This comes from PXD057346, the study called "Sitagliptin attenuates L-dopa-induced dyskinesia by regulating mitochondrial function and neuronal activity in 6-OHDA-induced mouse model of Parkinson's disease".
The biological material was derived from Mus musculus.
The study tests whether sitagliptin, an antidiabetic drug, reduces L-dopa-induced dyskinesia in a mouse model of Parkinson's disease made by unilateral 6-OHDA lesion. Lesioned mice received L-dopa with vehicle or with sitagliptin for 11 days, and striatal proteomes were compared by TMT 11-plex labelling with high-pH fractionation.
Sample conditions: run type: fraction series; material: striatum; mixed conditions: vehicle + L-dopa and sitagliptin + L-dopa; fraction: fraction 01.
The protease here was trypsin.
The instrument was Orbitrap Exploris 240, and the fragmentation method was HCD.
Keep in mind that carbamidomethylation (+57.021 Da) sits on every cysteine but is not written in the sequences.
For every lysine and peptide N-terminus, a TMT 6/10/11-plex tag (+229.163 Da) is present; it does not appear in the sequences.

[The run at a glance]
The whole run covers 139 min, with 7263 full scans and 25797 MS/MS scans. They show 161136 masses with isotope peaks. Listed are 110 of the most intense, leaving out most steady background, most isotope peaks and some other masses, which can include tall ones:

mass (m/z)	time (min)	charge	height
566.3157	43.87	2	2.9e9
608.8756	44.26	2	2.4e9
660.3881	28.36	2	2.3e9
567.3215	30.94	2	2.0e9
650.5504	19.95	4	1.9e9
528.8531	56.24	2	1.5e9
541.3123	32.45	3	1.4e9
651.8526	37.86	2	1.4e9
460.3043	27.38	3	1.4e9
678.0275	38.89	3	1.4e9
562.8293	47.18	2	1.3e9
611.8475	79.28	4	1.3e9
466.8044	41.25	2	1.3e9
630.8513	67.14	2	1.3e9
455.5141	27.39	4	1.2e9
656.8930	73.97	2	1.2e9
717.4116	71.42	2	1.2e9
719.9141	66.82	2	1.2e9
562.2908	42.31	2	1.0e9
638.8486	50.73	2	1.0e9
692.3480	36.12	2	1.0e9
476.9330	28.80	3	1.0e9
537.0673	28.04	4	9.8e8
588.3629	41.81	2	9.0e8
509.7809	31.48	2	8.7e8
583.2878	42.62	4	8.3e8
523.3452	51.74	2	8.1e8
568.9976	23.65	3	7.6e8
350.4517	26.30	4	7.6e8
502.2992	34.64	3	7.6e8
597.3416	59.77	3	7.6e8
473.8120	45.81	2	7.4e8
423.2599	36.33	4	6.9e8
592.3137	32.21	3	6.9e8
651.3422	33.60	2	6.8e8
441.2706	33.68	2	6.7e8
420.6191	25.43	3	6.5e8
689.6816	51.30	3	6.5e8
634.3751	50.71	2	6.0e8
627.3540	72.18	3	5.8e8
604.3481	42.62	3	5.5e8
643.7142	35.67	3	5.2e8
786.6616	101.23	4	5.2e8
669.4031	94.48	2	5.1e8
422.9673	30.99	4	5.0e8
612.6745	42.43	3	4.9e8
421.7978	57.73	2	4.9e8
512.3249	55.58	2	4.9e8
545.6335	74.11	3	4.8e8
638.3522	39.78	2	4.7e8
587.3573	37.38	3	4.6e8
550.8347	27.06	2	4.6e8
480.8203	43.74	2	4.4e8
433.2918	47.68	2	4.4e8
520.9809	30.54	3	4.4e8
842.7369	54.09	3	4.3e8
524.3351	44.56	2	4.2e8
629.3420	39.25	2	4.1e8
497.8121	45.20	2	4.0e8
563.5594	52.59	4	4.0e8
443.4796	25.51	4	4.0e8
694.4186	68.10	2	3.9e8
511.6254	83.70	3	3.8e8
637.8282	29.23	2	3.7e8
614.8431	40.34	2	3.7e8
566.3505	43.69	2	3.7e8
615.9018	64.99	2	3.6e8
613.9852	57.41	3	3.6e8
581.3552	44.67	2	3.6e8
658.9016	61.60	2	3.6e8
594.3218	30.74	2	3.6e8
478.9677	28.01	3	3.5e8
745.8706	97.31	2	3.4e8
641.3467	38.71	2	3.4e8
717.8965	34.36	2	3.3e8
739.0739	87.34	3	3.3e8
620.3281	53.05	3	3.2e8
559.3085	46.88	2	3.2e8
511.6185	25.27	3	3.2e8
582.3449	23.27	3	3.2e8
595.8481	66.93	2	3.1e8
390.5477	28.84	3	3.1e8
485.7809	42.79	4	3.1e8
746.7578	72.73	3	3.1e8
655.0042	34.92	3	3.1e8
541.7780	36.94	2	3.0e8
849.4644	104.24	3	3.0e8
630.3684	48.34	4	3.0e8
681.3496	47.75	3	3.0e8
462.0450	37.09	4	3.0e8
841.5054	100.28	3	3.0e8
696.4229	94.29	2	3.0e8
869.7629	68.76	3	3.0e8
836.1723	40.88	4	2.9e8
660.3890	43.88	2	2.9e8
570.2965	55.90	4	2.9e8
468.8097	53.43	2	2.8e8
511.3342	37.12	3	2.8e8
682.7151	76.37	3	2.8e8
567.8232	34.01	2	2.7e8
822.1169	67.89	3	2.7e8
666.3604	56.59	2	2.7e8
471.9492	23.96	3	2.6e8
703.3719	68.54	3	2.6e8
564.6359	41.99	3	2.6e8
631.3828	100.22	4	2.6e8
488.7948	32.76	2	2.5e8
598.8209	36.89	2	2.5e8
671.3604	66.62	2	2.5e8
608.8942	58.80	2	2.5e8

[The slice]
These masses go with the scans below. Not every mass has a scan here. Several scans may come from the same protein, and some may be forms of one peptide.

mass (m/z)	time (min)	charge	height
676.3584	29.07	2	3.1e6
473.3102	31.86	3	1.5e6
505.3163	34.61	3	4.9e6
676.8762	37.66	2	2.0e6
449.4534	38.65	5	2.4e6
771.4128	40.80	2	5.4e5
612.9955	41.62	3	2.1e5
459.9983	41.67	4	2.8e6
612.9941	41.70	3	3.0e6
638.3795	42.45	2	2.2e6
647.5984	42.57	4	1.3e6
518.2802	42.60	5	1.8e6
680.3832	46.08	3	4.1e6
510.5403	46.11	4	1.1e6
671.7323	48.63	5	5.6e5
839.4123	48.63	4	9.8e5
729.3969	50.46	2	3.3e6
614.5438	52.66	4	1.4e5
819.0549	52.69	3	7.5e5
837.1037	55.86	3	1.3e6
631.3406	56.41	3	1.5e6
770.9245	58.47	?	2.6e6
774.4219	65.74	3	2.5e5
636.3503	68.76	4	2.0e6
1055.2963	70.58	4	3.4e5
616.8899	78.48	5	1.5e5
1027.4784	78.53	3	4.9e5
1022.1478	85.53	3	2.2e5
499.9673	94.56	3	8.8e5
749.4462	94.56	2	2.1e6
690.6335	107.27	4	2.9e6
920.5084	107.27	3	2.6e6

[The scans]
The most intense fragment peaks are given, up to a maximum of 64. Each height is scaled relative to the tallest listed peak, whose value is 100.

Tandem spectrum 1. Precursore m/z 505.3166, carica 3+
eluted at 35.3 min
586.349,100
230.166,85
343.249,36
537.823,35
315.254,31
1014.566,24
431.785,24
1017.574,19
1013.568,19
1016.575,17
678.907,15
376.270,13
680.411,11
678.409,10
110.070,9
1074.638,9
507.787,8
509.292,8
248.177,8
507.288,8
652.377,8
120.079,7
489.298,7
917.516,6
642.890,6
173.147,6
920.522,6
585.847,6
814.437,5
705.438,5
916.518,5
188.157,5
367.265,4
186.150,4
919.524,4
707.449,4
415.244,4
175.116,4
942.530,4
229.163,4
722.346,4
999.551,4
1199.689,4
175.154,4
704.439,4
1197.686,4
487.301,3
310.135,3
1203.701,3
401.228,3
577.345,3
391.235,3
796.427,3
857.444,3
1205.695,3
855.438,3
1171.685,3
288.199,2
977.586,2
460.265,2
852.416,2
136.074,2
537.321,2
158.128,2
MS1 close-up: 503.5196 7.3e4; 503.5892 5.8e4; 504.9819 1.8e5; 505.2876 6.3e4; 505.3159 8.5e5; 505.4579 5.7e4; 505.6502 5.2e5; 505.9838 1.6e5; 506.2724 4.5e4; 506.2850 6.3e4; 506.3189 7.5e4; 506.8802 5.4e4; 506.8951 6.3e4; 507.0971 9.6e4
Marked peaks:
m/z 230.166: tag ion
m/z 310.135: int(PPD)
m/z 315.254: a1
m/z 343.249: b1
m/z 367.265: y2^2
m/z 376.270: y1
m/z 391.235: y6^3
m/z 431.785: y3^2
m/z 487.301: int(EK)
m/z 489.298: y4^2
m/z 537.823: y5^2
m/z 577.345: y6-18^2
m/z 586.349: y6^2
m/z 652.377: b4
m/z 796.427: int(PPDEK)
m/z 977.586: y4
m/z 1074.638: y5
m/z 1171.685: y6
Likeliest peptide: LPPDEKK - near certain, 99%

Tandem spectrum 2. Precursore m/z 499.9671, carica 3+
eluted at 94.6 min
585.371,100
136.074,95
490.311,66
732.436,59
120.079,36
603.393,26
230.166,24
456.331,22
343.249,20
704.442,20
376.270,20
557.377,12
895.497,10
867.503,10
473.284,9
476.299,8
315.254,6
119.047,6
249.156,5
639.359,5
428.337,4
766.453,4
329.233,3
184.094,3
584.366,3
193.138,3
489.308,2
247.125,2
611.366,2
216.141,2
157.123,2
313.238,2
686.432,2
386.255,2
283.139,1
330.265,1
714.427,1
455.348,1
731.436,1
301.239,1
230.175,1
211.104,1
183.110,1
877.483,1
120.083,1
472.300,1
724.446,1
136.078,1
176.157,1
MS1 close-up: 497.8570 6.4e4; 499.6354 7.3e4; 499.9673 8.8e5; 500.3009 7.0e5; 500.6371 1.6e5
Marked peaks:
m/z 120.079: imm F
m/z 136.074: imm Y
m/z 230.166: tag ion
m/z 315.254: a1
m/z 343.249: b1
m/z 376.270: y1
m/z 428.337: a2
m/z 456.331: b2
m/z 472.300: y2-18
m/z 473.284: y2-17
m/z 490.311: y2
m/z 557.377: a3
m/z 585.371: b3
m/z 603.393: y3
m/z 704.442: a4
m/z 714.427: b4-18
m/z 732.436: b4
m/z 766.453: y4
m/z 867.503: a5
m/z 877.483: b5-18
m/z 895.497: b5
Likeliest peptide: LIEFYLNK - near certain, 99%

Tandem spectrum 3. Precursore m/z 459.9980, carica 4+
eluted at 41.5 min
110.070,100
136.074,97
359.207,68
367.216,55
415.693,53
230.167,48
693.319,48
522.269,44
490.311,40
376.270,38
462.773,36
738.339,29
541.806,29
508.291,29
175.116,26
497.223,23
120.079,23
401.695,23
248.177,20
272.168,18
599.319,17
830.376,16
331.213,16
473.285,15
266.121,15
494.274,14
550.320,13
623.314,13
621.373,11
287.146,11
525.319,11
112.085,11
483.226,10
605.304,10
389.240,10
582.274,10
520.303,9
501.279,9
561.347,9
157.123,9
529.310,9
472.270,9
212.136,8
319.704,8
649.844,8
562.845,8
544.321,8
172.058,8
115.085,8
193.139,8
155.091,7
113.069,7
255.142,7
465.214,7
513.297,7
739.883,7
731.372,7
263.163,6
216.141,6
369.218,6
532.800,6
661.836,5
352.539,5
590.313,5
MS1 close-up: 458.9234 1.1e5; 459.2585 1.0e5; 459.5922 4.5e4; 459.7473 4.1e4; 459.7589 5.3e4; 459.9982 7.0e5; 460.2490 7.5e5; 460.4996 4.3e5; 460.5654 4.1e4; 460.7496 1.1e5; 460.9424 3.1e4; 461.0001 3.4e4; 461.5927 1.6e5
Marked peaks:
m/z 112.085: imm R-17
m/z 120.079: imm F
m/z 136.074: imm Y
m/z 175.116: y1
m/z 230.167: tag ion
m/z 255.142: y2-17
m/z 263.163: y4^2
m/z 272.168: y2
m/z 319.704: y5^2
m/z 331.213: a1
m/z 359.207: b1
m/z 367.216: y9^3
m/z 389.240: y6-17^2
m/z 462.773: y7-17^2
m/z 494.274: a2
m/z 508.291: y4-17
m/z 513.297: y8-17^2
m/z 522.269: b2
m/z 525.319: y4
m/z 541.806: y9-17^2
m/z 550.320: y9^2
m/z 599.319: y10-17^2
m/z 605.304: b3-18
m/z 621.373: y5-17
m/z 623.314: b3
m/z 649.844: y11-17^2
m/z 731.372: y12-17^2
m/z 738.339: b4
m/z 739.883: y12^2
Likeliest peptide: EYTDGTFRIPRPR - near certain, 99%

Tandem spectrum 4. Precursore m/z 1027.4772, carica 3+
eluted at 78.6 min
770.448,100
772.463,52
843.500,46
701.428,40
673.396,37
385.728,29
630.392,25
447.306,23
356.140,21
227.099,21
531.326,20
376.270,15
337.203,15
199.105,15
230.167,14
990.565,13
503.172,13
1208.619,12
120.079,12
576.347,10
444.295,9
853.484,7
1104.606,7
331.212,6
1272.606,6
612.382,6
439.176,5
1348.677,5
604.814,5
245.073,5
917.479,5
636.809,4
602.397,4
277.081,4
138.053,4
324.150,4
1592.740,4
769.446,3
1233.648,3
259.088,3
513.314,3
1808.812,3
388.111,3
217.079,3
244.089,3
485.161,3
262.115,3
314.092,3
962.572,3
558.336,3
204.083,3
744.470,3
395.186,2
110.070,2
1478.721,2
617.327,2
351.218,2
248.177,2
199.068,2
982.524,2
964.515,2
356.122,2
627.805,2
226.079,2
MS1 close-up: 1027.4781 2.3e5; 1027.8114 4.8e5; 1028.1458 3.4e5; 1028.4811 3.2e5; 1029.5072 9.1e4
Marked peaks:
m/z 120.079: imm F
m/z 199.068: int(SE-18)
m/z 199.105: int(EP-28)
m/z 217.079: int(SE)
m/z 226.079: int(NE-18)
m/z 227.099: int(EP)
m/z 230.167: tag ion
m/z 244.089: int(NE)
m/z 245.073: int(ED)
m/z 259.088: int(EE)
m/z 262.115: int(FN)
m/z 277.081: int(EM[Oxidation])
m/z 324.150: int(PPE)
m/z 331.212: b1
m/z 337.203: y4^2
m/z 356.140: int(EPE)
m/z 376.270: y1
m/z 385.728: y5^2
m/z 395.186: int(PPEA)
m/z 444.295: b2
m/z 447.306: y2
m/z 503.172: int(PEEM[Oxidation])
m/z 513.314: b3-18
m/z 531.326: b3
m/z 558.336: y3-18
m/z 576.347: y3
m/z 602.397: a4
m/z 604.814: y9-64^2
m/z 612.382: b4-18
m/z 627.805: y9-18^2
m/z 630.392: b4
m/z 636.809: y9^2
m/z 673.396: y4
m/z 701.428: b5
m/z 744.470: a6
m/z 770.448: y5
m/z 772.463: b6
m/z 843.500: b7
m/z 853.484: y6-64
m/z 917.479: y6
m/z 962.572: a8
m/z 982.524: y7-64
m/z 990.565: b8
m/z 1104.606: b9
m/z 1208.619: y9-64
m/z 1233.648: b10
m/z 1272.606: y9
m/z 1348.677: b11
m/z 1592.740: b13
m/z 1808.812: b15
Likeliest peptide: TLSVAAAFNEDEDSEPEEM[Oxidation]PPEAK - near certain, 99%

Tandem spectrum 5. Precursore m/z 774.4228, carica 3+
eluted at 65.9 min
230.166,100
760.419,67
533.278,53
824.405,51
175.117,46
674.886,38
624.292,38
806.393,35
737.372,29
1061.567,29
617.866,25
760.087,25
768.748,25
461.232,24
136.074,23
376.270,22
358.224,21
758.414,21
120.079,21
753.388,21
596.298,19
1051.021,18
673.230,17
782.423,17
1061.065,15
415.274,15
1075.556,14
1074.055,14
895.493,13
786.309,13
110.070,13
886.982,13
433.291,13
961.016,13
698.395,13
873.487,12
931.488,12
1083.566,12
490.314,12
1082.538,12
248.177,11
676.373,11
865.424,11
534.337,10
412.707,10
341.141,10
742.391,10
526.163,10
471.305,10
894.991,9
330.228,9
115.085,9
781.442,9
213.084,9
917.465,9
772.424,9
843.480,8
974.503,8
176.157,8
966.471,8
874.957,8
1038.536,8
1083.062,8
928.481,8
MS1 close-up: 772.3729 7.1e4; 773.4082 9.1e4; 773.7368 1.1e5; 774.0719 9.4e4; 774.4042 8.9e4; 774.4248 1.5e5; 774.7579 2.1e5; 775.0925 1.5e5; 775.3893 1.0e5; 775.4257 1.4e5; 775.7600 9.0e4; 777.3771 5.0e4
Marked peaks: -
Likeliest peptide: no peptide assigned

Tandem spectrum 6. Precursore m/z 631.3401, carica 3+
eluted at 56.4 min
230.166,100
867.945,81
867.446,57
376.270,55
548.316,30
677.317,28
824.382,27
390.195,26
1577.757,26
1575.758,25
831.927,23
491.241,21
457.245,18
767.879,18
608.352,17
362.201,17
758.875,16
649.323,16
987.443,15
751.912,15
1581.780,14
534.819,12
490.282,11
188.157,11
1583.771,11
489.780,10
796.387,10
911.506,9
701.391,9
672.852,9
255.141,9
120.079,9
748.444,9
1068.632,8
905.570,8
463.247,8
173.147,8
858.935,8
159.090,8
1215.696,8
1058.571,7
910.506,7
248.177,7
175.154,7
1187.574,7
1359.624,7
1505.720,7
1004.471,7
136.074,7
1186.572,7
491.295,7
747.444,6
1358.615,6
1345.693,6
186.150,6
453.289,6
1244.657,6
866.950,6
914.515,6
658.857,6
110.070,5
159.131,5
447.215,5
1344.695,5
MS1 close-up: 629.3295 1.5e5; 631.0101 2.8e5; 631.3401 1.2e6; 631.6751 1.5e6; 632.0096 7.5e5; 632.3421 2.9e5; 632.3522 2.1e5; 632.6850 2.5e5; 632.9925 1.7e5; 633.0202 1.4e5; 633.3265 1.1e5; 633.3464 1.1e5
Marked peaks:
m/z 120.079: imm F
m/z 136.074: imm Y
m/z 159.090: imm W
m/z 230.166: tag ion
m/z 362.201: a1
m/z 376.270: y1
m/z 390.195: b1
m/z 453.289: y4^2
m/z 463.247: a2
m/z 491.241: b2
m/z 491.295: y2
m/z 534.819: y5^2
m/z 548.316: y3
m/z 608.352: y6^2
m/z 649.323: a3
m/z 672.852: b6^2
m/z 677.317: b3
m/z 701.391: y7^2
m/z 751.912: y8^2
m/z 758.875: b8^2
m/z 796.387: a4
m/z 824.382: b4
m/z 905.570: y4
m/z 987.443: b5
m/z 1068.632: y5
m/z 1215.696: y6
m/z 1344.695: b6
m/z 1345.693: b6+i
Likeliest peptide: CTWFYKGDK - near certain, 99%

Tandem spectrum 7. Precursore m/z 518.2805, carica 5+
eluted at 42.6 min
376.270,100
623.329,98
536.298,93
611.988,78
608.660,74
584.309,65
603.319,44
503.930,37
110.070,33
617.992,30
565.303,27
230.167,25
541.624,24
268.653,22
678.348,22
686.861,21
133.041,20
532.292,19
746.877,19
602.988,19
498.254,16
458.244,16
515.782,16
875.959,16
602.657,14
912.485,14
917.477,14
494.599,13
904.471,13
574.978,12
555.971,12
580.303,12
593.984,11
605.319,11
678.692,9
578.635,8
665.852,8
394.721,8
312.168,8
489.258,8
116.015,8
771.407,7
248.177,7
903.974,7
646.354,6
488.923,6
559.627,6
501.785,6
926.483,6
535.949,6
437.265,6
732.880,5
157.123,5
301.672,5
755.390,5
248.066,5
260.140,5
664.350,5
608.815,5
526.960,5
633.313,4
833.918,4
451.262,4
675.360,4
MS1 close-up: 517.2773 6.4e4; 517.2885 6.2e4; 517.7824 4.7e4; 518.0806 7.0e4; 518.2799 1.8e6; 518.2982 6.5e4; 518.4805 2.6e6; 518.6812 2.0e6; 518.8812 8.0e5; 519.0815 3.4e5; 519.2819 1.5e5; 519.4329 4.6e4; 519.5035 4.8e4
Marked peaks:
m/z 110.070: imm H
m/z 133.041: imm C(cam)
m/z 230.167: tag ion
m/z 248.066: int(SC)
m/z 260.140: y2-17^2
m/z 268.653: y2^2
m/z 301.672: b3^2
m/z 312.168: y3^2
m/z 376.270: y1
m/z 394.721: b5^2
m/z 451.262: b6^2
m/z 458.244: b10^3
m/z 503.930: b11^3
m/z 515.782: b7^2
m/z 536.298: y2
m/z 541.624: b12^3
m/z 565.303: b13^3
m/z 580.303: b8^2
m/z 584.309: b14^3
m/z 605.319: y3-18
m/z 608.815: b9^2
m/z 617.992: b15^3
m/z 623.329: y3
m/z 678.348: b10-17^2
m/z 686.861: b10^2
m/z 746.877: b11-17^2
m/z 755.390: b11^2
m/z 771.407: b5-17
m/z 875.959: b14^2
m/z 917.477: b15-18^2
m/z 926.483: b15^2
Likeliest peptide: SREVSLEEGRHLAGTLSCK - near certain, 99%

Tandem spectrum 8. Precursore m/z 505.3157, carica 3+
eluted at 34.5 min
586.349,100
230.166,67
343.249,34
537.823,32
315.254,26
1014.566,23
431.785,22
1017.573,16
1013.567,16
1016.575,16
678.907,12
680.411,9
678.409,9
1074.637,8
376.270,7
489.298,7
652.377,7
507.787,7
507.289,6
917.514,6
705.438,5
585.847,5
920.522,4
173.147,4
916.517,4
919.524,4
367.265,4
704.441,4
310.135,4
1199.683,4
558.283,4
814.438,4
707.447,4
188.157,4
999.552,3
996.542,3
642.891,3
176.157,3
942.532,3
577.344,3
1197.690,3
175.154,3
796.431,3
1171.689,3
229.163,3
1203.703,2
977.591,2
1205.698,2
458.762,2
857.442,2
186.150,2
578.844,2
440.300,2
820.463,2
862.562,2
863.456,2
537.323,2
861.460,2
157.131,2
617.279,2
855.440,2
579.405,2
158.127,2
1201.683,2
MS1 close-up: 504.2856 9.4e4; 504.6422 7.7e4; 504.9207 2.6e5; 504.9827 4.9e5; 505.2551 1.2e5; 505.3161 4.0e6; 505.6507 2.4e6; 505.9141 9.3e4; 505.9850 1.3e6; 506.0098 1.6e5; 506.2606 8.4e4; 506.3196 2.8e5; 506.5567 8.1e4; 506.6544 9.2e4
The same precursor as scan 1. The peaks in common include scan 1's y2^2, y3^2, y4, y4^2, y5, y5^2, y6 and y6^2.
Marked peaks:
m/z 230.166: tag ion
m/z 310.135: int(PPD)
m/z 315.254: a1
m/z 343.249: b1
m/z 367.265: y2^2
m/z 376.270: y1
m/z 431.785: y3^2
m/z 440.300: b2
m/z 489.298: y4^2
m/z 537.823: y5^2
m/z 577.344: y6-18^2
m/z 586.349: y6^2
m/z 652.377: b4
m/z 796.431: int(PPDEK)
m/z 862.562: y3
m/z 977.591: y4
m/z 1074.637: y5
m/z 1171.689: y6
Likeliest peptide: LPPDEKK - near certain, 99%

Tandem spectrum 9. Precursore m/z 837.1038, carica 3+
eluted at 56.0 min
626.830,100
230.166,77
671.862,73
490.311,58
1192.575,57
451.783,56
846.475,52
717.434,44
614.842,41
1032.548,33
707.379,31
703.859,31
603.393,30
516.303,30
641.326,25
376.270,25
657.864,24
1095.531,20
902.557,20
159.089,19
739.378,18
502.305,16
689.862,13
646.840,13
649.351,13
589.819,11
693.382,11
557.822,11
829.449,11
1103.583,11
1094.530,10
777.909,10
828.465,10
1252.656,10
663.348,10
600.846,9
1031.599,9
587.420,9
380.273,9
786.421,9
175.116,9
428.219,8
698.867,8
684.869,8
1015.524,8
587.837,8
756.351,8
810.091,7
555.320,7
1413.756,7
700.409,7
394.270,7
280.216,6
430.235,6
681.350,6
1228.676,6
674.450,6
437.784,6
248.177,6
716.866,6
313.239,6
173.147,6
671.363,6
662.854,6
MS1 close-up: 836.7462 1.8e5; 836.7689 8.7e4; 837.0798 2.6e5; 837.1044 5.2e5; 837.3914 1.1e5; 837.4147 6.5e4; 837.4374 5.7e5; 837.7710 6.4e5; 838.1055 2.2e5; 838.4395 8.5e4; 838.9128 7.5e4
Marked peaks:
m/z 159.089: imm W
m/z 230.166: tag ion
m/z 376.270: y1
m/z 394.270: b3^2
m/z 451.783: b4^2
m/z 490.311: y2
m/z 516.303: b5^2
m/z 587.420: b1
m/z 589.819: b6^2
m/z 603.393: y3
m/z 646.840: b7^2
m/z 674.450: b2
m/z 700.409: y4-17
m/z 703.859: b8^2
m/z 717.434: y4
m/z 739.378: b9^2
m/z 828.465: y5-18
m/z 829.449: y5-17
m/z 846.475: y5
m/z 902.557: b4
m/z 1015.524: y6-17
m/z 1031.599: b5
m/z 1032.548: y6
m/z 1103.583: y7
m/z 1228.676: b7-64
m/z 1413.756: b9-64
Likeliest peptide: KSIDEM[Oxidation]NNAWENLNK - near certain, 99%

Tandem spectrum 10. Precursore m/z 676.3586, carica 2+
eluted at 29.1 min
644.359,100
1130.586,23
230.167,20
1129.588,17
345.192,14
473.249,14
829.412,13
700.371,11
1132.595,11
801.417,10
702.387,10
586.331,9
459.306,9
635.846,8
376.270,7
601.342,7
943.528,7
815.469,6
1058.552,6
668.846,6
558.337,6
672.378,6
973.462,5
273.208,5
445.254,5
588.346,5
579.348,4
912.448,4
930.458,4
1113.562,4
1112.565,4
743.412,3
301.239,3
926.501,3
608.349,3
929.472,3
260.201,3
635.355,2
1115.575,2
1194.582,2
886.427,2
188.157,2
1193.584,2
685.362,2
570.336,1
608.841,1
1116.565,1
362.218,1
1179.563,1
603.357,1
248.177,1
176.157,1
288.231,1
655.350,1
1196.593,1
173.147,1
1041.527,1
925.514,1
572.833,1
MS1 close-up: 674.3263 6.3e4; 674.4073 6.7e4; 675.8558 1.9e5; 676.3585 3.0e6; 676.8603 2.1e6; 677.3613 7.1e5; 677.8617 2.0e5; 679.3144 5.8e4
Marked peaks:
m/z 230.167: tag ion
m/z 345.192: b1
m/z 376.270: y1
m/z 445.254: a2
m/z 459.306: y2-64
m/z 473.249: b2
m/z 558.337: a3
m/z 586.331: b3
m/z 588.346: y3-64
m/z 644.359: p-64^2
m/z 672.378: a4
m/z 700.371: b4
m/z 702.387: y4-64
m/z 801.417: a5
m/z 815.469: y5-64
m/z 829.412: b5
m/z 912.448: b6-64
m/z 943.528: y6-64
Likeliest peptide: DQLNEM[Oxidation]K - near certain, 99%

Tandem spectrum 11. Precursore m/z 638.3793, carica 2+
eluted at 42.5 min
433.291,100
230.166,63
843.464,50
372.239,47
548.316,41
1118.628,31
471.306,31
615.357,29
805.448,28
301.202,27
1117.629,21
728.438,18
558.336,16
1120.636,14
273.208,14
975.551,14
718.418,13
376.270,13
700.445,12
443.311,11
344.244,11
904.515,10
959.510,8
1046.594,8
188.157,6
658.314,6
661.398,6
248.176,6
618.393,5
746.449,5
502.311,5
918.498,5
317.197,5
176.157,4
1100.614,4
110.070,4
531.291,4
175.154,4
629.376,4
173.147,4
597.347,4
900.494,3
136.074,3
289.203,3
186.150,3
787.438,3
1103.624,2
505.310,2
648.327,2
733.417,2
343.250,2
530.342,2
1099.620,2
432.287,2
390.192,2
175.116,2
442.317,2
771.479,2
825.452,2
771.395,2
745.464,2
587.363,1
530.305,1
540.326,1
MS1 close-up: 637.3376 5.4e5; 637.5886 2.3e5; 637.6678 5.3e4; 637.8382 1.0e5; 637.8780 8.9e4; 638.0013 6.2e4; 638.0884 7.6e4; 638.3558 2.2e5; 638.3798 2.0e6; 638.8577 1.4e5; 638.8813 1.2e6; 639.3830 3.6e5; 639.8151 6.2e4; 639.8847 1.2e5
Marked peaks:
m/z 230.166: tag ion
m/z 273.208: a1
m/z 301.202: b1
m/z 344.244: a2
m/z 372.239: b2
m/z 376.270: y1
m/z 443.311: a3
m/z 471.306: b3
m/z 530.342: a4
m/z 540.326: b4-18
m/z 558.336: b4
m/z 587.363: a5
m/z 597.347: b5-18
m/z 615.357: b5
m/z 629.376: p-18^2
m/z 661.398: y4
m/z 718.418: y5
m/z 787.438: y6-18
m/z 805.448: y6
m/z 904.515: y7
m/z 975.551: y8
Likeliest peptide: AAVSGDVAK - likely, 70%

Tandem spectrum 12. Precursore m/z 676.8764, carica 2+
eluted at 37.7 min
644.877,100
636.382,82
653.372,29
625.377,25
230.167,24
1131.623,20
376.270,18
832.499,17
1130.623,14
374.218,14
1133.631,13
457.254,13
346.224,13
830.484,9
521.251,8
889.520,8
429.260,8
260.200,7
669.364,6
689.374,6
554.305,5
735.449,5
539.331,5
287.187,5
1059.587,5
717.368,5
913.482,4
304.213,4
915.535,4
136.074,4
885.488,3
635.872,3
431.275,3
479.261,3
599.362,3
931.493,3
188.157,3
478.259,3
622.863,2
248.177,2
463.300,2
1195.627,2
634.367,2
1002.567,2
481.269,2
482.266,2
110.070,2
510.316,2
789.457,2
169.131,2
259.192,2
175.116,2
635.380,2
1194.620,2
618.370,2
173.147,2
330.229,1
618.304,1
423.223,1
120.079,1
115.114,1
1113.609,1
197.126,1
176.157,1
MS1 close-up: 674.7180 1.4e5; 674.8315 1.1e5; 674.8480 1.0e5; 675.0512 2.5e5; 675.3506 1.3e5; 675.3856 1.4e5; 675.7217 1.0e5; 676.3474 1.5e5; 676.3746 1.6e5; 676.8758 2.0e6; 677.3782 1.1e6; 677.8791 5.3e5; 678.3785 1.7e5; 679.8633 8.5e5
Marked peaks:
m/z 136.074: imm Y
m/z 230.167: tag ion
m/z 259.192: a1
m/z 287.187: b1
m/z 346.224: a2
m/z 374.218: b2
m/z 376.270: y1
m/z 457.254: b3-64
m/z 521.251: b3
m/z 539.331: y2
m/z 554.305: b4-64
m/z 618.304: b4
m/z 618.370: y3-18
m/z 636.382: y3
m/z 644.877: p-64^2
m/z 653.372: b5-64
m/z 689.374: a5
m/z 717.368: b5
m/z 735.449: y4
m/z 832.499: y5
m/z 913.482: b7-64
m/z 915.535: y6-64
m/z 1002.567: y7-64
Likeliest peptide: GSM[Oxidation]PVPYK - near certain, 99%

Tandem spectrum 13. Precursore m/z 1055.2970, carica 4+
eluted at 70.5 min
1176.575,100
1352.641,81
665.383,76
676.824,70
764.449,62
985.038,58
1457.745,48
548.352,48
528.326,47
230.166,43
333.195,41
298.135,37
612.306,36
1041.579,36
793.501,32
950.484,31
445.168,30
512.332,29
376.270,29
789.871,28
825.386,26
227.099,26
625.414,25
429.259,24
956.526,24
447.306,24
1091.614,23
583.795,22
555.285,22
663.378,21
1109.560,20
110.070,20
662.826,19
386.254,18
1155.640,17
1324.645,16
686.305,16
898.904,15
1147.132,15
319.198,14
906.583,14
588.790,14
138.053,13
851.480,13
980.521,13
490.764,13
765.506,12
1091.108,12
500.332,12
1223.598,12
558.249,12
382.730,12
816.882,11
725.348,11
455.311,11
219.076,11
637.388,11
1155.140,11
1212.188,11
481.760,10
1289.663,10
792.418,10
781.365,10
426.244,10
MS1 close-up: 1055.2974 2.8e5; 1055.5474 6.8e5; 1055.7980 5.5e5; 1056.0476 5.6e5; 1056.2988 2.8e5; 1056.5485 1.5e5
Marked peaks:
m/z 110.070: imm H
m/z 219.076: int(AM[Oxidation])
m/z 227.099: int(EP)
m/z 230.166: tag ion
m/z 298.135: int(PEA)
m/z 333.195: b4^2
m/z 376.270: y1
m/z 382.730: b5^2
m/z 426.244: b6^2
m/z 429.259: b2
m/z 445.168: int(PEAM[Oxidation])
m/z 447.306: y2
m/z 455.311: int(PK)
m/z 481.760: b7-18^2
m/z 490.764: b7^2
m/z 500.332: a3
m/z 512.332: int(GPK)
m/z 528.326: b3
m/z 548.352: y3
m/z 555.285: b8^2
m/z 558.249: int(PEAM[Oxidation]L)
m/z 583.795: b9^2
m/z 588.790: y9^2
m/z 612.306: b10^2
m/z 625.414: int(LGPK)
m/z 637.388: a4
m/z 663.378: y4
m/z 665.383: b4
m/z 676.824: b11^2
m/z 686.305: int(PEAM[Oxidation]LQ)
m/z 725.348: b12^2
m/z 764.449: b5
m/z 781.365: b13-17^2
m/z 789.871: b13^2
m/z 792.418: y5
m/z 816.882: b14-17^2
m/z 825.386: b14^2
m/z 851.480: b6
m/z 898.904: b15^2
m/z 950.484: y7
m/z 956.526: y14^2
m/z 980.521: b7
m/z 985.038: y15^2
m/z 1041.579: y16^2
m/z 1091.108: y17^2
m/z 1091.614: y17^2+i
m/z 1109.560: b8
m/z 1155.140: y18^2
m/z 1155.640: y18^2+i
m/z 1176.575: y9
m/z 1223.598: b10
m/z 1289.663: y10
m/z 1324.645: a11
m/z 1352.641: b11
m/z 1457.745: y12
Likeliest peptide: AQVHVSEEGGEPEAM[Oxidation]LQVLGPKPALPEGTEDTAK - near certain, 99%

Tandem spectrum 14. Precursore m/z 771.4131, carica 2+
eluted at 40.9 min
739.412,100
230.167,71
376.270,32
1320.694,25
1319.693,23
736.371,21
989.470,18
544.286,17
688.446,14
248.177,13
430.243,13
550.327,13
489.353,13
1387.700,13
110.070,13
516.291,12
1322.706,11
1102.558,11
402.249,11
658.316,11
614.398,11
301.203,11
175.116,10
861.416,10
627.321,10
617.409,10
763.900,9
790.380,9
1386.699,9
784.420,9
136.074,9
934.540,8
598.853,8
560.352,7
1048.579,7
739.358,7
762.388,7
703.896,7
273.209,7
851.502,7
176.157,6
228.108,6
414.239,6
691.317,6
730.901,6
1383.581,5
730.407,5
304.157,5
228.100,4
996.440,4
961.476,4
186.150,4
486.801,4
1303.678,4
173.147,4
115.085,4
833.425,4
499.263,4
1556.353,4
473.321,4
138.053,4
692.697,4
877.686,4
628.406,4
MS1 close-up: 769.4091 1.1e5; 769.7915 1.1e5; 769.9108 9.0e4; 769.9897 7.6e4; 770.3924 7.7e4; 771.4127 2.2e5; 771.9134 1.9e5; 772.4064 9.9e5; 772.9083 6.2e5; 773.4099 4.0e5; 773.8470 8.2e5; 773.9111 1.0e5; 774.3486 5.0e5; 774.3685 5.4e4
Marked peaks:
m/z 136.074: imm Y
m/z 230.167: tag ion
m/z 273.209: a1
m/z 301.203: b1
m/z 376.270: y1
m/z 402.249: a2
m/z 430.243: b2
m/z 489.353: y2
m/z 516.291: a3
m/z 544.286: b3
m/z 617.409: y3
m/z 627.321: b4-64
m/z 688.446: y4
m/z 691.317: b4
m/z 739.412: p-64^2
m/z 790.380: b5-64
m/z 851.502: y5
m/z 861.416: b6-64
m/z 934.540: y6-64
m/z 989.470: b7-64
m/z 1048.579: y7-64
m/z 1102.558: b8-64
Likeliest peptide: AENM[Oxidation]YAQIK - near certain, 99%

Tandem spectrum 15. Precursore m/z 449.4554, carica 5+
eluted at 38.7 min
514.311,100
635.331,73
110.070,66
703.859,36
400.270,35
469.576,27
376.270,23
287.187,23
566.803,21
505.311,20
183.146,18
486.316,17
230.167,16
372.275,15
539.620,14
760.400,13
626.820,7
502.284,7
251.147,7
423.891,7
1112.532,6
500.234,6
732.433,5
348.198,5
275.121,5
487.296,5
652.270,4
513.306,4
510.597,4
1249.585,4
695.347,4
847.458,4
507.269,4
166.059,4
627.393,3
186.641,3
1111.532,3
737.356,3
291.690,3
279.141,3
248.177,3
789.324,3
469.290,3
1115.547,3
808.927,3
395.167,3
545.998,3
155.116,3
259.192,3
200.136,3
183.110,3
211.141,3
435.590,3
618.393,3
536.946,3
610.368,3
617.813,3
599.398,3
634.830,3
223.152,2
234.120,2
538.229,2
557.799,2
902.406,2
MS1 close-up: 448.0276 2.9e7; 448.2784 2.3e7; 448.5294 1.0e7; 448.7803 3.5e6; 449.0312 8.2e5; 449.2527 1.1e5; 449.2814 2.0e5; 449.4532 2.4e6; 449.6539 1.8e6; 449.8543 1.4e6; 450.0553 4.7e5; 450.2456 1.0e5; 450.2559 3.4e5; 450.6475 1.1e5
Marked peaks:
m/z 110.070: imm H
m/z 183.146: int(IP-28)
m/z 211.141: int(IP)
m/z 223.152: int(LH-28)
m/z 230.167: tag ion
m/z 251.147: int(LH)
m/z 259.192: a1
m/z 275.121: int(HH)
m/z 287.187: b1
m/z 348.198: int(PLH)
m/z 372.275: a2
m/z 376.270: y1
m/z 400.270: b2
m/z 423.891: y8^3
m/z 469.576: y9^3
m/z 486.316: a3
m/z 487.296: y2-18
m/z 502.284: y6^2
m/z 505.311: y2
m/z 507.269: y10^3
m/z 514.311: b3
m/z 538.229: int(HERD)
m/z 539.620: y11^3
m/z 557.799: y7-18^2
m/z 566.803: y7^2
m/z 599.398: a4
m/z 610.368: b4-17
m/z 618.393: y3
m/z 626.820: y8-17^2
m/z 627.393: b4
m/z 635.331: y8^2
m/z 695.347: y9-17^2
m/z 703.859: y9^2
m/z 732.433: y4
m/z 760.400: y10^2
m/z 808.927: y11^2
m/z 847.458: y5
Likeliest peptide: GLNIPLHHERDNIEK - very likely, 90%

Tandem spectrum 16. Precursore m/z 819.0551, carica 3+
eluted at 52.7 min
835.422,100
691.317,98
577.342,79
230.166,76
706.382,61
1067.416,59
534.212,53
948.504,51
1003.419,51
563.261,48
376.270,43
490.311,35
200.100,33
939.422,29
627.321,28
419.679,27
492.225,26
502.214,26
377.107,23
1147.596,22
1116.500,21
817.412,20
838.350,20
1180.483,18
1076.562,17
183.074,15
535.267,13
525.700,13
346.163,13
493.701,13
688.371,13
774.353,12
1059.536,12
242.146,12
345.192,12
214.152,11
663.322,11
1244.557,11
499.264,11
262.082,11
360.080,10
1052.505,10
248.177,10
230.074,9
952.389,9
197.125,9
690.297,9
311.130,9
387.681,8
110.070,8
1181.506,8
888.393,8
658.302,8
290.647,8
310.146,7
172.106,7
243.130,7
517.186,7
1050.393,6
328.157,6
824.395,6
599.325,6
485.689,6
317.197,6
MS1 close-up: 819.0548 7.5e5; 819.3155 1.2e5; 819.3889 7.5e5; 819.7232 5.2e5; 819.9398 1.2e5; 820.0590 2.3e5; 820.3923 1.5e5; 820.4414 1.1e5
Marked peaks:
m/z 172.106: int(AQ-28)
m/z 200.100: int(AQ)
m/z 214.152: int(LQ-28)
m/z 230.074: int(ND)
m/z 230.166: tag ion
m/z 242.146: int(LQ)
m/z 243.130: int(IE)
m/z 262.082: int(M[Oxidation]N)
m/z 317.197: a1
m/z 328.157: int(QAQ)
m/z 345.192: b1
m/z 376.270: y1
m/z 377.107: int(M[Oxidation]ND)
m/z 490.311: y2
m/z 492.225: b2
m/z 499.264: b3-64
m/z 535.267: a3
m/z 563.261: b3
m/z 577.342: y3
m/z 627.321: b4-64
m/z 663.322: a4
m/z 688.371: y4-18
m/z 691.317: b4
m/z 706.382: y4
m/z 774.353: b5-64
m/z 817.412: y5-18
m/z 835.422: y5
m/z 838.350: b5
m/z 888.393: b6-64
m/z 948.504: y6
m/z 952.389: b6
m/z 1003.419: b7-64
m/z 1050.393: b7-17
m/z 1059.536: y7-17
m/z 1067.416: b7
m/z 1076.562: y7
m/z 1116.500: b8-64
m/z 1147.596: y8
m/z 1244.557: b9-64
Likeliest peptide: DM[Oxidation]AQM[Oxidation]NDLQAQIEESNK - near certain, 99%

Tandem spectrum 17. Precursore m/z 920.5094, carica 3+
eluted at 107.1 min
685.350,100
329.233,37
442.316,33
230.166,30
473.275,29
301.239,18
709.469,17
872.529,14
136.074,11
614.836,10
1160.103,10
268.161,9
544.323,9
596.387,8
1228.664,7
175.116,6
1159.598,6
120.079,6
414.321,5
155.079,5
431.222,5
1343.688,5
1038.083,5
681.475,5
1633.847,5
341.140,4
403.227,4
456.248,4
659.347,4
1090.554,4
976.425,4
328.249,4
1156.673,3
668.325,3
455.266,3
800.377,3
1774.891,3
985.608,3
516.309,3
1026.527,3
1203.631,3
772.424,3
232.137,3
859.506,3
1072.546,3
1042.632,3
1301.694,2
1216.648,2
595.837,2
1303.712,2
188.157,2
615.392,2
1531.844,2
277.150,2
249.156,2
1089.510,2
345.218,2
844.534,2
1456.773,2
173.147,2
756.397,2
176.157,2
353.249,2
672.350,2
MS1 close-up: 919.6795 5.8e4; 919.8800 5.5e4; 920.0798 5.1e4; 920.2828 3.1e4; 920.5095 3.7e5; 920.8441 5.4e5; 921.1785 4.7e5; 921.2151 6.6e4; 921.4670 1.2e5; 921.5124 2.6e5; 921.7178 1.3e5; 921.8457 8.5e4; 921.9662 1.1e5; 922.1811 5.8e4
Marked peaks:
m/z 120.079: imm F
m/z 136.074: imm Y
m/z 155.079: int(PG)
m/z 175.116: y1
m/z 230.166: tag ion
m/z 232.137: y2
m/z 249.156: int(LY-28)
m/z 268.161: int(LPG)
m/z 277.150: int(LY)
m/z 301.239: a1
m/z 329.233: b1
m/z 341.140: int(PDQ)
m/z 345.218: y3
m/z 414.321: a2
m/z 431.222: int(PGLY)
m/z 442.316: b2
m/z 455.266: y4-18
m/z 456.248: y4-17
m/z 473.275: y4
m/z 544.323: int(DAK)
m/z 596.387: b4
m/z 614.836: y9^2
m/z 659.347: int(DAKD)
m/z 668.325: y6-17
m/z 672.350: y10^2
m/z 681.475: a5
m/z 685.350: y6
m/z 709.469: b5
m/z 800.377: y7
m/z 844.534: a6
m/z 872.529: b6
m/z 985.608: b7
m/z 1038.083: b15^2
m/z 1042.632: b8
m/z 1156.673: b9
m/z 1159.598: y19^2
m/z 1160.103: y19^2+i
m/z 1228.664: y9
m/z 1343.688: y10
m/z 1456.773: y11
m/z 1531.844: b12
m/z 1774.891: y14
Likeliest peptide: VLPGLYLGNFIDAKDPDQLGR - near certain, 99%

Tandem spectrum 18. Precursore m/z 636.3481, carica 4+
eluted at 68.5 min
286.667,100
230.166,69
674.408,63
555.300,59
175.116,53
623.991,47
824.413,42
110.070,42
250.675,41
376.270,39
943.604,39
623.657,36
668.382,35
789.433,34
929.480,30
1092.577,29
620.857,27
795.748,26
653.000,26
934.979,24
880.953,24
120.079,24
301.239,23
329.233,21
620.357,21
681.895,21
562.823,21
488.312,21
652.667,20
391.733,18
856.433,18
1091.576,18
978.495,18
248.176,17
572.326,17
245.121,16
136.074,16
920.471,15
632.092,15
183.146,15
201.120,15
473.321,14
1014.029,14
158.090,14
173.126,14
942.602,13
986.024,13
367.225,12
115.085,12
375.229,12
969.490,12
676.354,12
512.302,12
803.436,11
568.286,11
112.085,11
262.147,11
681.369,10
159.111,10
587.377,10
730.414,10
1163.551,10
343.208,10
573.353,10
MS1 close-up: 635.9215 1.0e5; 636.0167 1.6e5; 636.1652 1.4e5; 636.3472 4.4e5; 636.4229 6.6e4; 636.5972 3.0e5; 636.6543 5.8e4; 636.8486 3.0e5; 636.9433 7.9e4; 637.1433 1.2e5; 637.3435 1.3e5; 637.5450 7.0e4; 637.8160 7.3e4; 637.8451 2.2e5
Marked peaks:
m/z 112.085: imm R-17
m/z 158.090: y1-17
m/z 173.126: int(TV-28)
m/z 175.116: y1
m/z 201.120: int(TV)
m/z 230.166: tag ion
m/z 245.121: y2-17
m/z 262.147: y2
m/z 286.667: b3^2
m/z 343.208: b4^2
m/z 375.229: y3
m/z 391.733: b5^2
m/z 488.312: y4
m/z 512.302: b8^2
m/z 555.300: b3-17
m/z 562.823: b9^2
m/z 572.326: b3
m/z 587.377: y5
m/z 623.657: b15^3
m/z 623.991: b15^3+i
m/z 632.092: p-17^4
m/z 652.667: b16^3
m/z 653.000: b16^3+i
m/z 668.382: b4-17
m/z 674.408: y6
m/z 681.895: b11-17^2
m/z 789.433: y7
m/z 803.436: b13-17^2
m/z 824.413: y15^2
m/z 880.953: y16^2
m/z 920.471: y8
m/z 929.480: y17^2
m/z 934.979: b15^2
m/z 969.490: b16-18^2
m/z 978.495: b16^2
m/z 986.024: y18^2
m/z 1163.551: y10
Likeliest peptide: ARDIPLGATVRNEMDSVIISR - near certain, 99%

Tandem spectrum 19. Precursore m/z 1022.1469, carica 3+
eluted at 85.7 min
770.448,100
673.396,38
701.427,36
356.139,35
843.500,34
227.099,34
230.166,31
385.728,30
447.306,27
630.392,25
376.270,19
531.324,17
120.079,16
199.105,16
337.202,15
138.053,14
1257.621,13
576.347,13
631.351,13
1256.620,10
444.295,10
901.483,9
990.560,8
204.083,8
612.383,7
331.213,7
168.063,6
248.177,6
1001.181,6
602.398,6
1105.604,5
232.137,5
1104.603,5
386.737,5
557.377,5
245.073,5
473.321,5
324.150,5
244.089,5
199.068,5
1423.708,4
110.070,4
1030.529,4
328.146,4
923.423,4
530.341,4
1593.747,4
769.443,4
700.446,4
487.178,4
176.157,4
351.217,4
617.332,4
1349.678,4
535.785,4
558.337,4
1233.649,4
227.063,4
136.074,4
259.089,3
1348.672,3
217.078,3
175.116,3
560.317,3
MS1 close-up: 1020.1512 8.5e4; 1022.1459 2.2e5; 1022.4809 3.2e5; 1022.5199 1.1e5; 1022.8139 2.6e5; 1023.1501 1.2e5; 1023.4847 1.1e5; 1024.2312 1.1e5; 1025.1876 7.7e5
Against scan 4, this peptide measures about 15.99 Da lighter. Shared peaks include scan 4's b11, y1, y2, y3, y4, y4^2, y5 and y5^2. Moved by the same mass: scan 4's y6 to 901.483, y9 to 1256.620.
Marked peaks:
m/z 120.079: imm F
m/z 199.068: int(SE-18)
m/z 199.105: int(EP-28)
m/z 217.078: int(SE)
m/z 227.063: int(ED-18)
m/z 227.099: int(EP)
m/z 230.166: tag ion
m/z 244.089: int(NE)
m/z 245.073: int(ED)
m/z 259.089: int(EE)
m/z 324.150: int(PPE)
m/z 331.213: b1
m/z 337.202: y4^2
m/z 356.139: int(EPE)
m/z 376.270: y1
m/z 385.728: y5^2
m/z 444.295: b2
m/z 447.306: y2
m/z 487.178: int(PEEM)
m/z 531.324: b3
m/z 558.337: y3-18
m/z 576.347: y3
m/z 602.398: a4
m/z 612.383: b4-18
m/z 630.392: b4
m/z 673.396: y4
m/z 701.427: b5
m/z 770.448: y5
m/z 843.500: b7
m/z 901.483: y6
m/z 990.560: b8
m/z 1030.529: y7
m/z 1104.603: b9
m/z 1105.604: b9+i
m/z 1233.649: b10
m/z 1256.620: y9
m/z 1257.621: y9+i
m/z 1348.672: b11
m/z 1349.678: b11+i
Likeliest peptide: TLSVAAAFNEDEDSEPEEMPPEAK - near certain, 99%

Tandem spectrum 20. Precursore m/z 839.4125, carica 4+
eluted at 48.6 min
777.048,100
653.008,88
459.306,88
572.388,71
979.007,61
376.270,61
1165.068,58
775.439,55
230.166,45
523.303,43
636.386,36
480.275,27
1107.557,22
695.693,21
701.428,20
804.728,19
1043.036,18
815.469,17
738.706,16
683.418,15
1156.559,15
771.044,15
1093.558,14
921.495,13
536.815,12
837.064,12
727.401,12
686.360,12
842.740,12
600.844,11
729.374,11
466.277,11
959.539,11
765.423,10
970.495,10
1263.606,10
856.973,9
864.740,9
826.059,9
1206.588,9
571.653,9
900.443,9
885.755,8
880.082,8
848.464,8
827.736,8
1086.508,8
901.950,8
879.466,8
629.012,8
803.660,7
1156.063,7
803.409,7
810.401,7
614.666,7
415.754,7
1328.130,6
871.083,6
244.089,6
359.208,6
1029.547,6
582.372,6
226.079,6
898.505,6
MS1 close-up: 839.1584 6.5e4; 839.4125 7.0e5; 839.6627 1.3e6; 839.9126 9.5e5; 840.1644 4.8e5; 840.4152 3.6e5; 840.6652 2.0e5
Marked peaks:
m/z 226.079: int(NE-18)
m/z 230.166: tag ion
m/z 244.089: int(NE)
m/z 359.208: b1
m/z 376.270: y1
m/z 415.754: b3^2
m/z 459.306: y2-64
m/z 480.275: b4^2
m/z 523.303: y2
m/z 536.815: b5^2
m/z 571.653: b10^3
m/z 572.388: y3-64
m/z 600.844: b6^2
m/z 614.666: b11^3
m/z 636.386: y3
m/z 653.008: b12^3
m/z 695.693: b13^3
m/z 701.428: y4-64
m/z 727.401: b8-17^2
m/z 738.706: b14^3
m/z 765.423: y4
m/z 777.048: b15^3
m/z 815.469: y5-64
m/z 826.059: b16^3
m/z 848.464: b10-17^2
m/z 856.973: b10^2
m/z 879.466: y5
m/z 921.495: b11^2
m/z 959.539: b4
m/z 970.495: b12-17^2
m/z 979.007: b12^2
m/z 1043.036: b13^2
m/z 1107.557: b14^2
m/z 1156.063: b15-18^2
m/z 1156.559: b15-17^2
m/z 1165.068: b15^2
Likeliest peptide: EKNEIQNRLEEDQEDM[Oxidation]NELM[Oxidation]K - near certain, 99%

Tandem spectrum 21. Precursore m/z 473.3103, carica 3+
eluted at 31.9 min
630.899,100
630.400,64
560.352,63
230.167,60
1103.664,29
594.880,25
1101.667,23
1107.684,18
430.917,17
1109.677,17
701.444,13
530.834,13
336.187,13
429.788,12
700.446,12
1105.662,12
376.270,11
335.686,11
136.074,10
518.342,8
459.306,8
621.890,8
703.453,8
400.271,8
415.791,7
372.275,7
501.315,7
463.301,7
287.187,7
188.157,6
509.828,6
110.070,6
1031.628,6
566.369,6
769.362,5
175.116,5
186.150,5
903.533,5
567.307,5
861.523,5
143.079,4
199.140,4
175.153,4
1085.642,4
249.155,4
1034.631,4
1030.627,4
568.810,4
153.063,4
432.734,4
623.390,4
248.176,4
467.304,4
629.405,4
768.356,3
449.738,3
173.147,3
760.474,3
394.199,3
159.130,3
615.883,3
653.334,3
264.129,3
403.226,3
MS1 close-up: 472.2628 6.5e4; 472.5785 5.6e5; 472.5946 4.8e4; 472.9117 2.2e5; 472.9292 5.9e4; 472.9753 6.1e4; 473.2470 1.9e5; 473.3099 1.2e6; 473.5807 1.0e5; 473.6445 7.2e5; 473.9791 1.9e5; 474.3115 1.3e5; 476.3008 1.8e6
Marked peaks:
m/z 230.167: tag ion
m/z 287.187: b1
m/z 372.275: a2
m/z 376.270: y1
m/z 400.271: b2
m/z 429.788: b4^2
m/z 459.306: y4^2
m/z 463.301: y2
m/z 467.304: p-18^3
m/z 501.315: b3
m/z 509.828: y5^2
m/z 560.352: y3
m/z 566.369: y6^2
Likeliest peptide: GLTKPSK - near certain, 99%

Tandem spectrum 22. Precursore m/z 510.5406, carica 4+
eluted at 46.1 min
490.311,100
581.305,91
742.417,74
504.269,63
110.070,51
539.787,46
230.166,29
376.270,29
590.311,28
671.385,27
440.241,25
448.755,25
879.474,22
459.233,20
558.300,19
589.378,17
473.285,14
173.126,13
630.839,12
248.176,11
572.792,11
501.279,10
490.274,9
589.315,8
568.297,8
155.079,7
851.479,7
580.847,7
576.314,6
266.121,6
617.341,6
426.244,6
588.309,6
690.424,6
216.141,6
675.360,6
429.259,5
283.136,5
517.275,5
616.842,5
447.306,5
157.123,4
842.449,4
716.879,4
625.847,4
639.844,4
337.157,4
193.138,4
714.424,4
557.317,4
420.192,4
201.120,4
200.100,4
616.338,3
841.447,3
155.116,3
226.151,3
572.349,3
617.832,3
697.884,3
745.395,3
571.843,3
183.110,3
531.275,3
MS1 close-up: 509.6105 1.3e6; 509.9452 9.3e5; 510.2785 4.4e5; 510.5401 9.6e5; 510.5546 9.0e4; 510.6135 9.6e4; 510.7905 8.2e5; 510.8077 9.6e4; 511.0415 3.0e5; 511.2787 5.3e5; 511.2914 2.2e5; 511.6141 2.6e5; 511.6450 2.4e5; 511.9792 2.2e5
Marked peaks:
m/z 110.070: imm H
m/z 173.126: int(TV-28)
m/z 183.110: int(TV-18)
m/z 200.100: int(QA)
m/z 201.120: int(TV)
m/z 230.166: tag ion
m/z 266.121: int(HQ)
m/z 337.157: int(AHQ)
m/z 376.270: y1
m/z 440.241: b6^2
m/z 459.233: b2
m/z 473.285: y2-17
m/z 490.311: y2
m/z 504.269: b7^2
m/z 531.275: b8-17^2
m/z 539.787: b8^2
m/z 558.300: b3
m/z 572.349: y3-17
m/z 581.305: b9-18^2
m/z 589.378: y3
m/z 590.311: b9^2
m/z 630.839: b10-18^2
m/z 639.844: b10^2
m/z 671.385: b4
m/z 675.360: b11^2
m/z 690.424: y4
m/z 714.424: a5
m/z 716.879: b12-18^2
m/z 742.417: b5
m/z 851.479: a6
m/z 879.474: b6
Likeliest peptide: NDVLAHQATVATVNK - near certain, 99%

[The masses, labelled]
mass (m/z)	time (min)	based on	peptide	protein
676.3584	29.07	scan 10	DQLNEM[Oxidation]K	Macf1
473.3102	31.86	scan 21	GLTKPSK	Macf1
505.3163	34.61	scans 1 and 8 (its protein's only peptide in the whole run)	LPPDEKK	Vti1a (rests on one peptide)
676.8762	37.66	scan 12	GSM[Oxidation]PVPYK	Rem2
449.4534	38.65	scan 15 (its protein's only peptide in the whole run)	GLNIPLHHERDNIEK	Tank (rests on one peptide)
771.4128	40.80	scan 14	AENM[Oxidation]YAQIK	Macf1
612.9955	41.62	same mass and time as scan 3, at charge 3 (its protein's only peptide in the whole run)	EYTDGTFRIPRPR	Heph (rests on one peptide)
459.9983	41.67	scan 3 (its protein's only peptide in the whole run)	EYTDGTFRIPRPR	Heph (rests on one peptide)
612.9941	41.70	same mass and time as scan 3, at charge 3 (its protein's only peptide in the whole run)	EYTDGTFRIPRPR	Heph (rests on one peptide)
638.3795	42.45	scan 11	AAVSGDVAK (uncertain)	-
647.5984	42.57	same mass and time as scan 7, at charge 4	SREVSLEEGRHLAGTLSCK	Rem2
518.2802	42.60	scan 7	SREVSLEEGRHLAGTLSCK	Rem2
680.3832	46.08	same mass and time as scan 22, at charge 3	NDVLAHQATVATVNK	Macf1
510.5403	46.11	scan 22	NDVLAHQATVATVNK	Macf1
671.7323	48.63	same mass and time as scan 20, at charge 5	EKNEIQNRLEEDQEDM[Oxidation]NELM[Oxidation]K	Myo18a
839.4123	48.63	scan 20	EKNEIQNRLEEDQEDM[Oxidation]NELM[Oxidation]K	Myo18a
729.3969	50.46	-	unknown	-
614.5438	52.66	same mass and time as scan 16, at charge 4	DM[Oxidation]AQM[Oxidation]NDLQAQIEESNK	Myo18a
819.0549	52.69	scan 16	DM[Oxidation]AQM[Oxidation]NDLQAQIEESNK	Myo18a
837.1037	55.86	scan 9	KSIDEM[Oxidation]NNAWENLNK	Macf1
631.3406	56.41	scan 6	CTWFYKGDK	Ddhd2
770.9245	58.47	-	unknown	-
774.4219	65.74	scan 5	unknown	-
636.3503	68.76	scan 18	ARDIPLGATVRNEMDSVIISR	Pals1
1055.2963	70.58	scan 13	AQVHVSEEGGEPEAM[Oxidation]LQVLGPKPALPEGTEDTAK	Gsn
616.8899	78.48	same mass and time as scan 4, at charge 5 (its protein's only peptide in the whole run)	TLSVAAAFNEDEDSEPEEM[Oxidation]PPEAK	Pcnp (rests on one peptide)
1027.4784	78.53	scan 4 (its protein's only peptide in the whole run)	TLSVAAAFNEDEDSEPEEM[Oxidation]PPEAK	Pcnp (rests on one peptide)
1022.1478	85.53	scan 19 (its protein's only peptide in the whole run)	TLSVAAAFNEDEDSEPEEMPPEAK	Pcnp (rests on one peptide)
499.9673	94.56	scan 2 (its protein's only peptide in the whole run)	LIEFYLNK	Ncoa7 (rests on one peptide)
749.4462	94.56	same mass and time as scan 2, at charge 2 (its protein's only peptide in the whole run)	LIEFYLNK	Ncoa7 (rests on one peptide)
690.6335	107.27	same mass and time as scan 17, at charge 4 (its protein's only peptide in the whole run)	VLPGLYLGNFIDAKDPDQLGR	Dusp15 (rests on one peptide)
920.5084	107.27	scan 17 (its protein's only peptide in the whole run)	VLPGLYLGNFIDAKDPDQLGR	Dusp15 (rests on one peptide)

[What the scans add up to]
- Scans 7 and 12: 2 peptides of GTP-binding protein REM 2 (Rem2, Q8VEL9). These scans cover residues 68-75 and 237-255 of its 341 residues.
- Scans 9, 10, 14, 21 and 22: 5 peptides of Microtubule-actin cross-linking factor 1, isoforms 1/2/3/4 (Macf1, Q9QXZ0). These scans cover residues 5824-5832, 6041-6055, 6107-6113, 6227-6241 and 7328-7334 of its 7354 residues.
- Scans 16 and 20: 2 peptides of Unconventional myosin-XVIIIa (Myo18a, Q9JMH9). These scans cover residues 1736-1756 and 1768-1784 of its 2050 residues.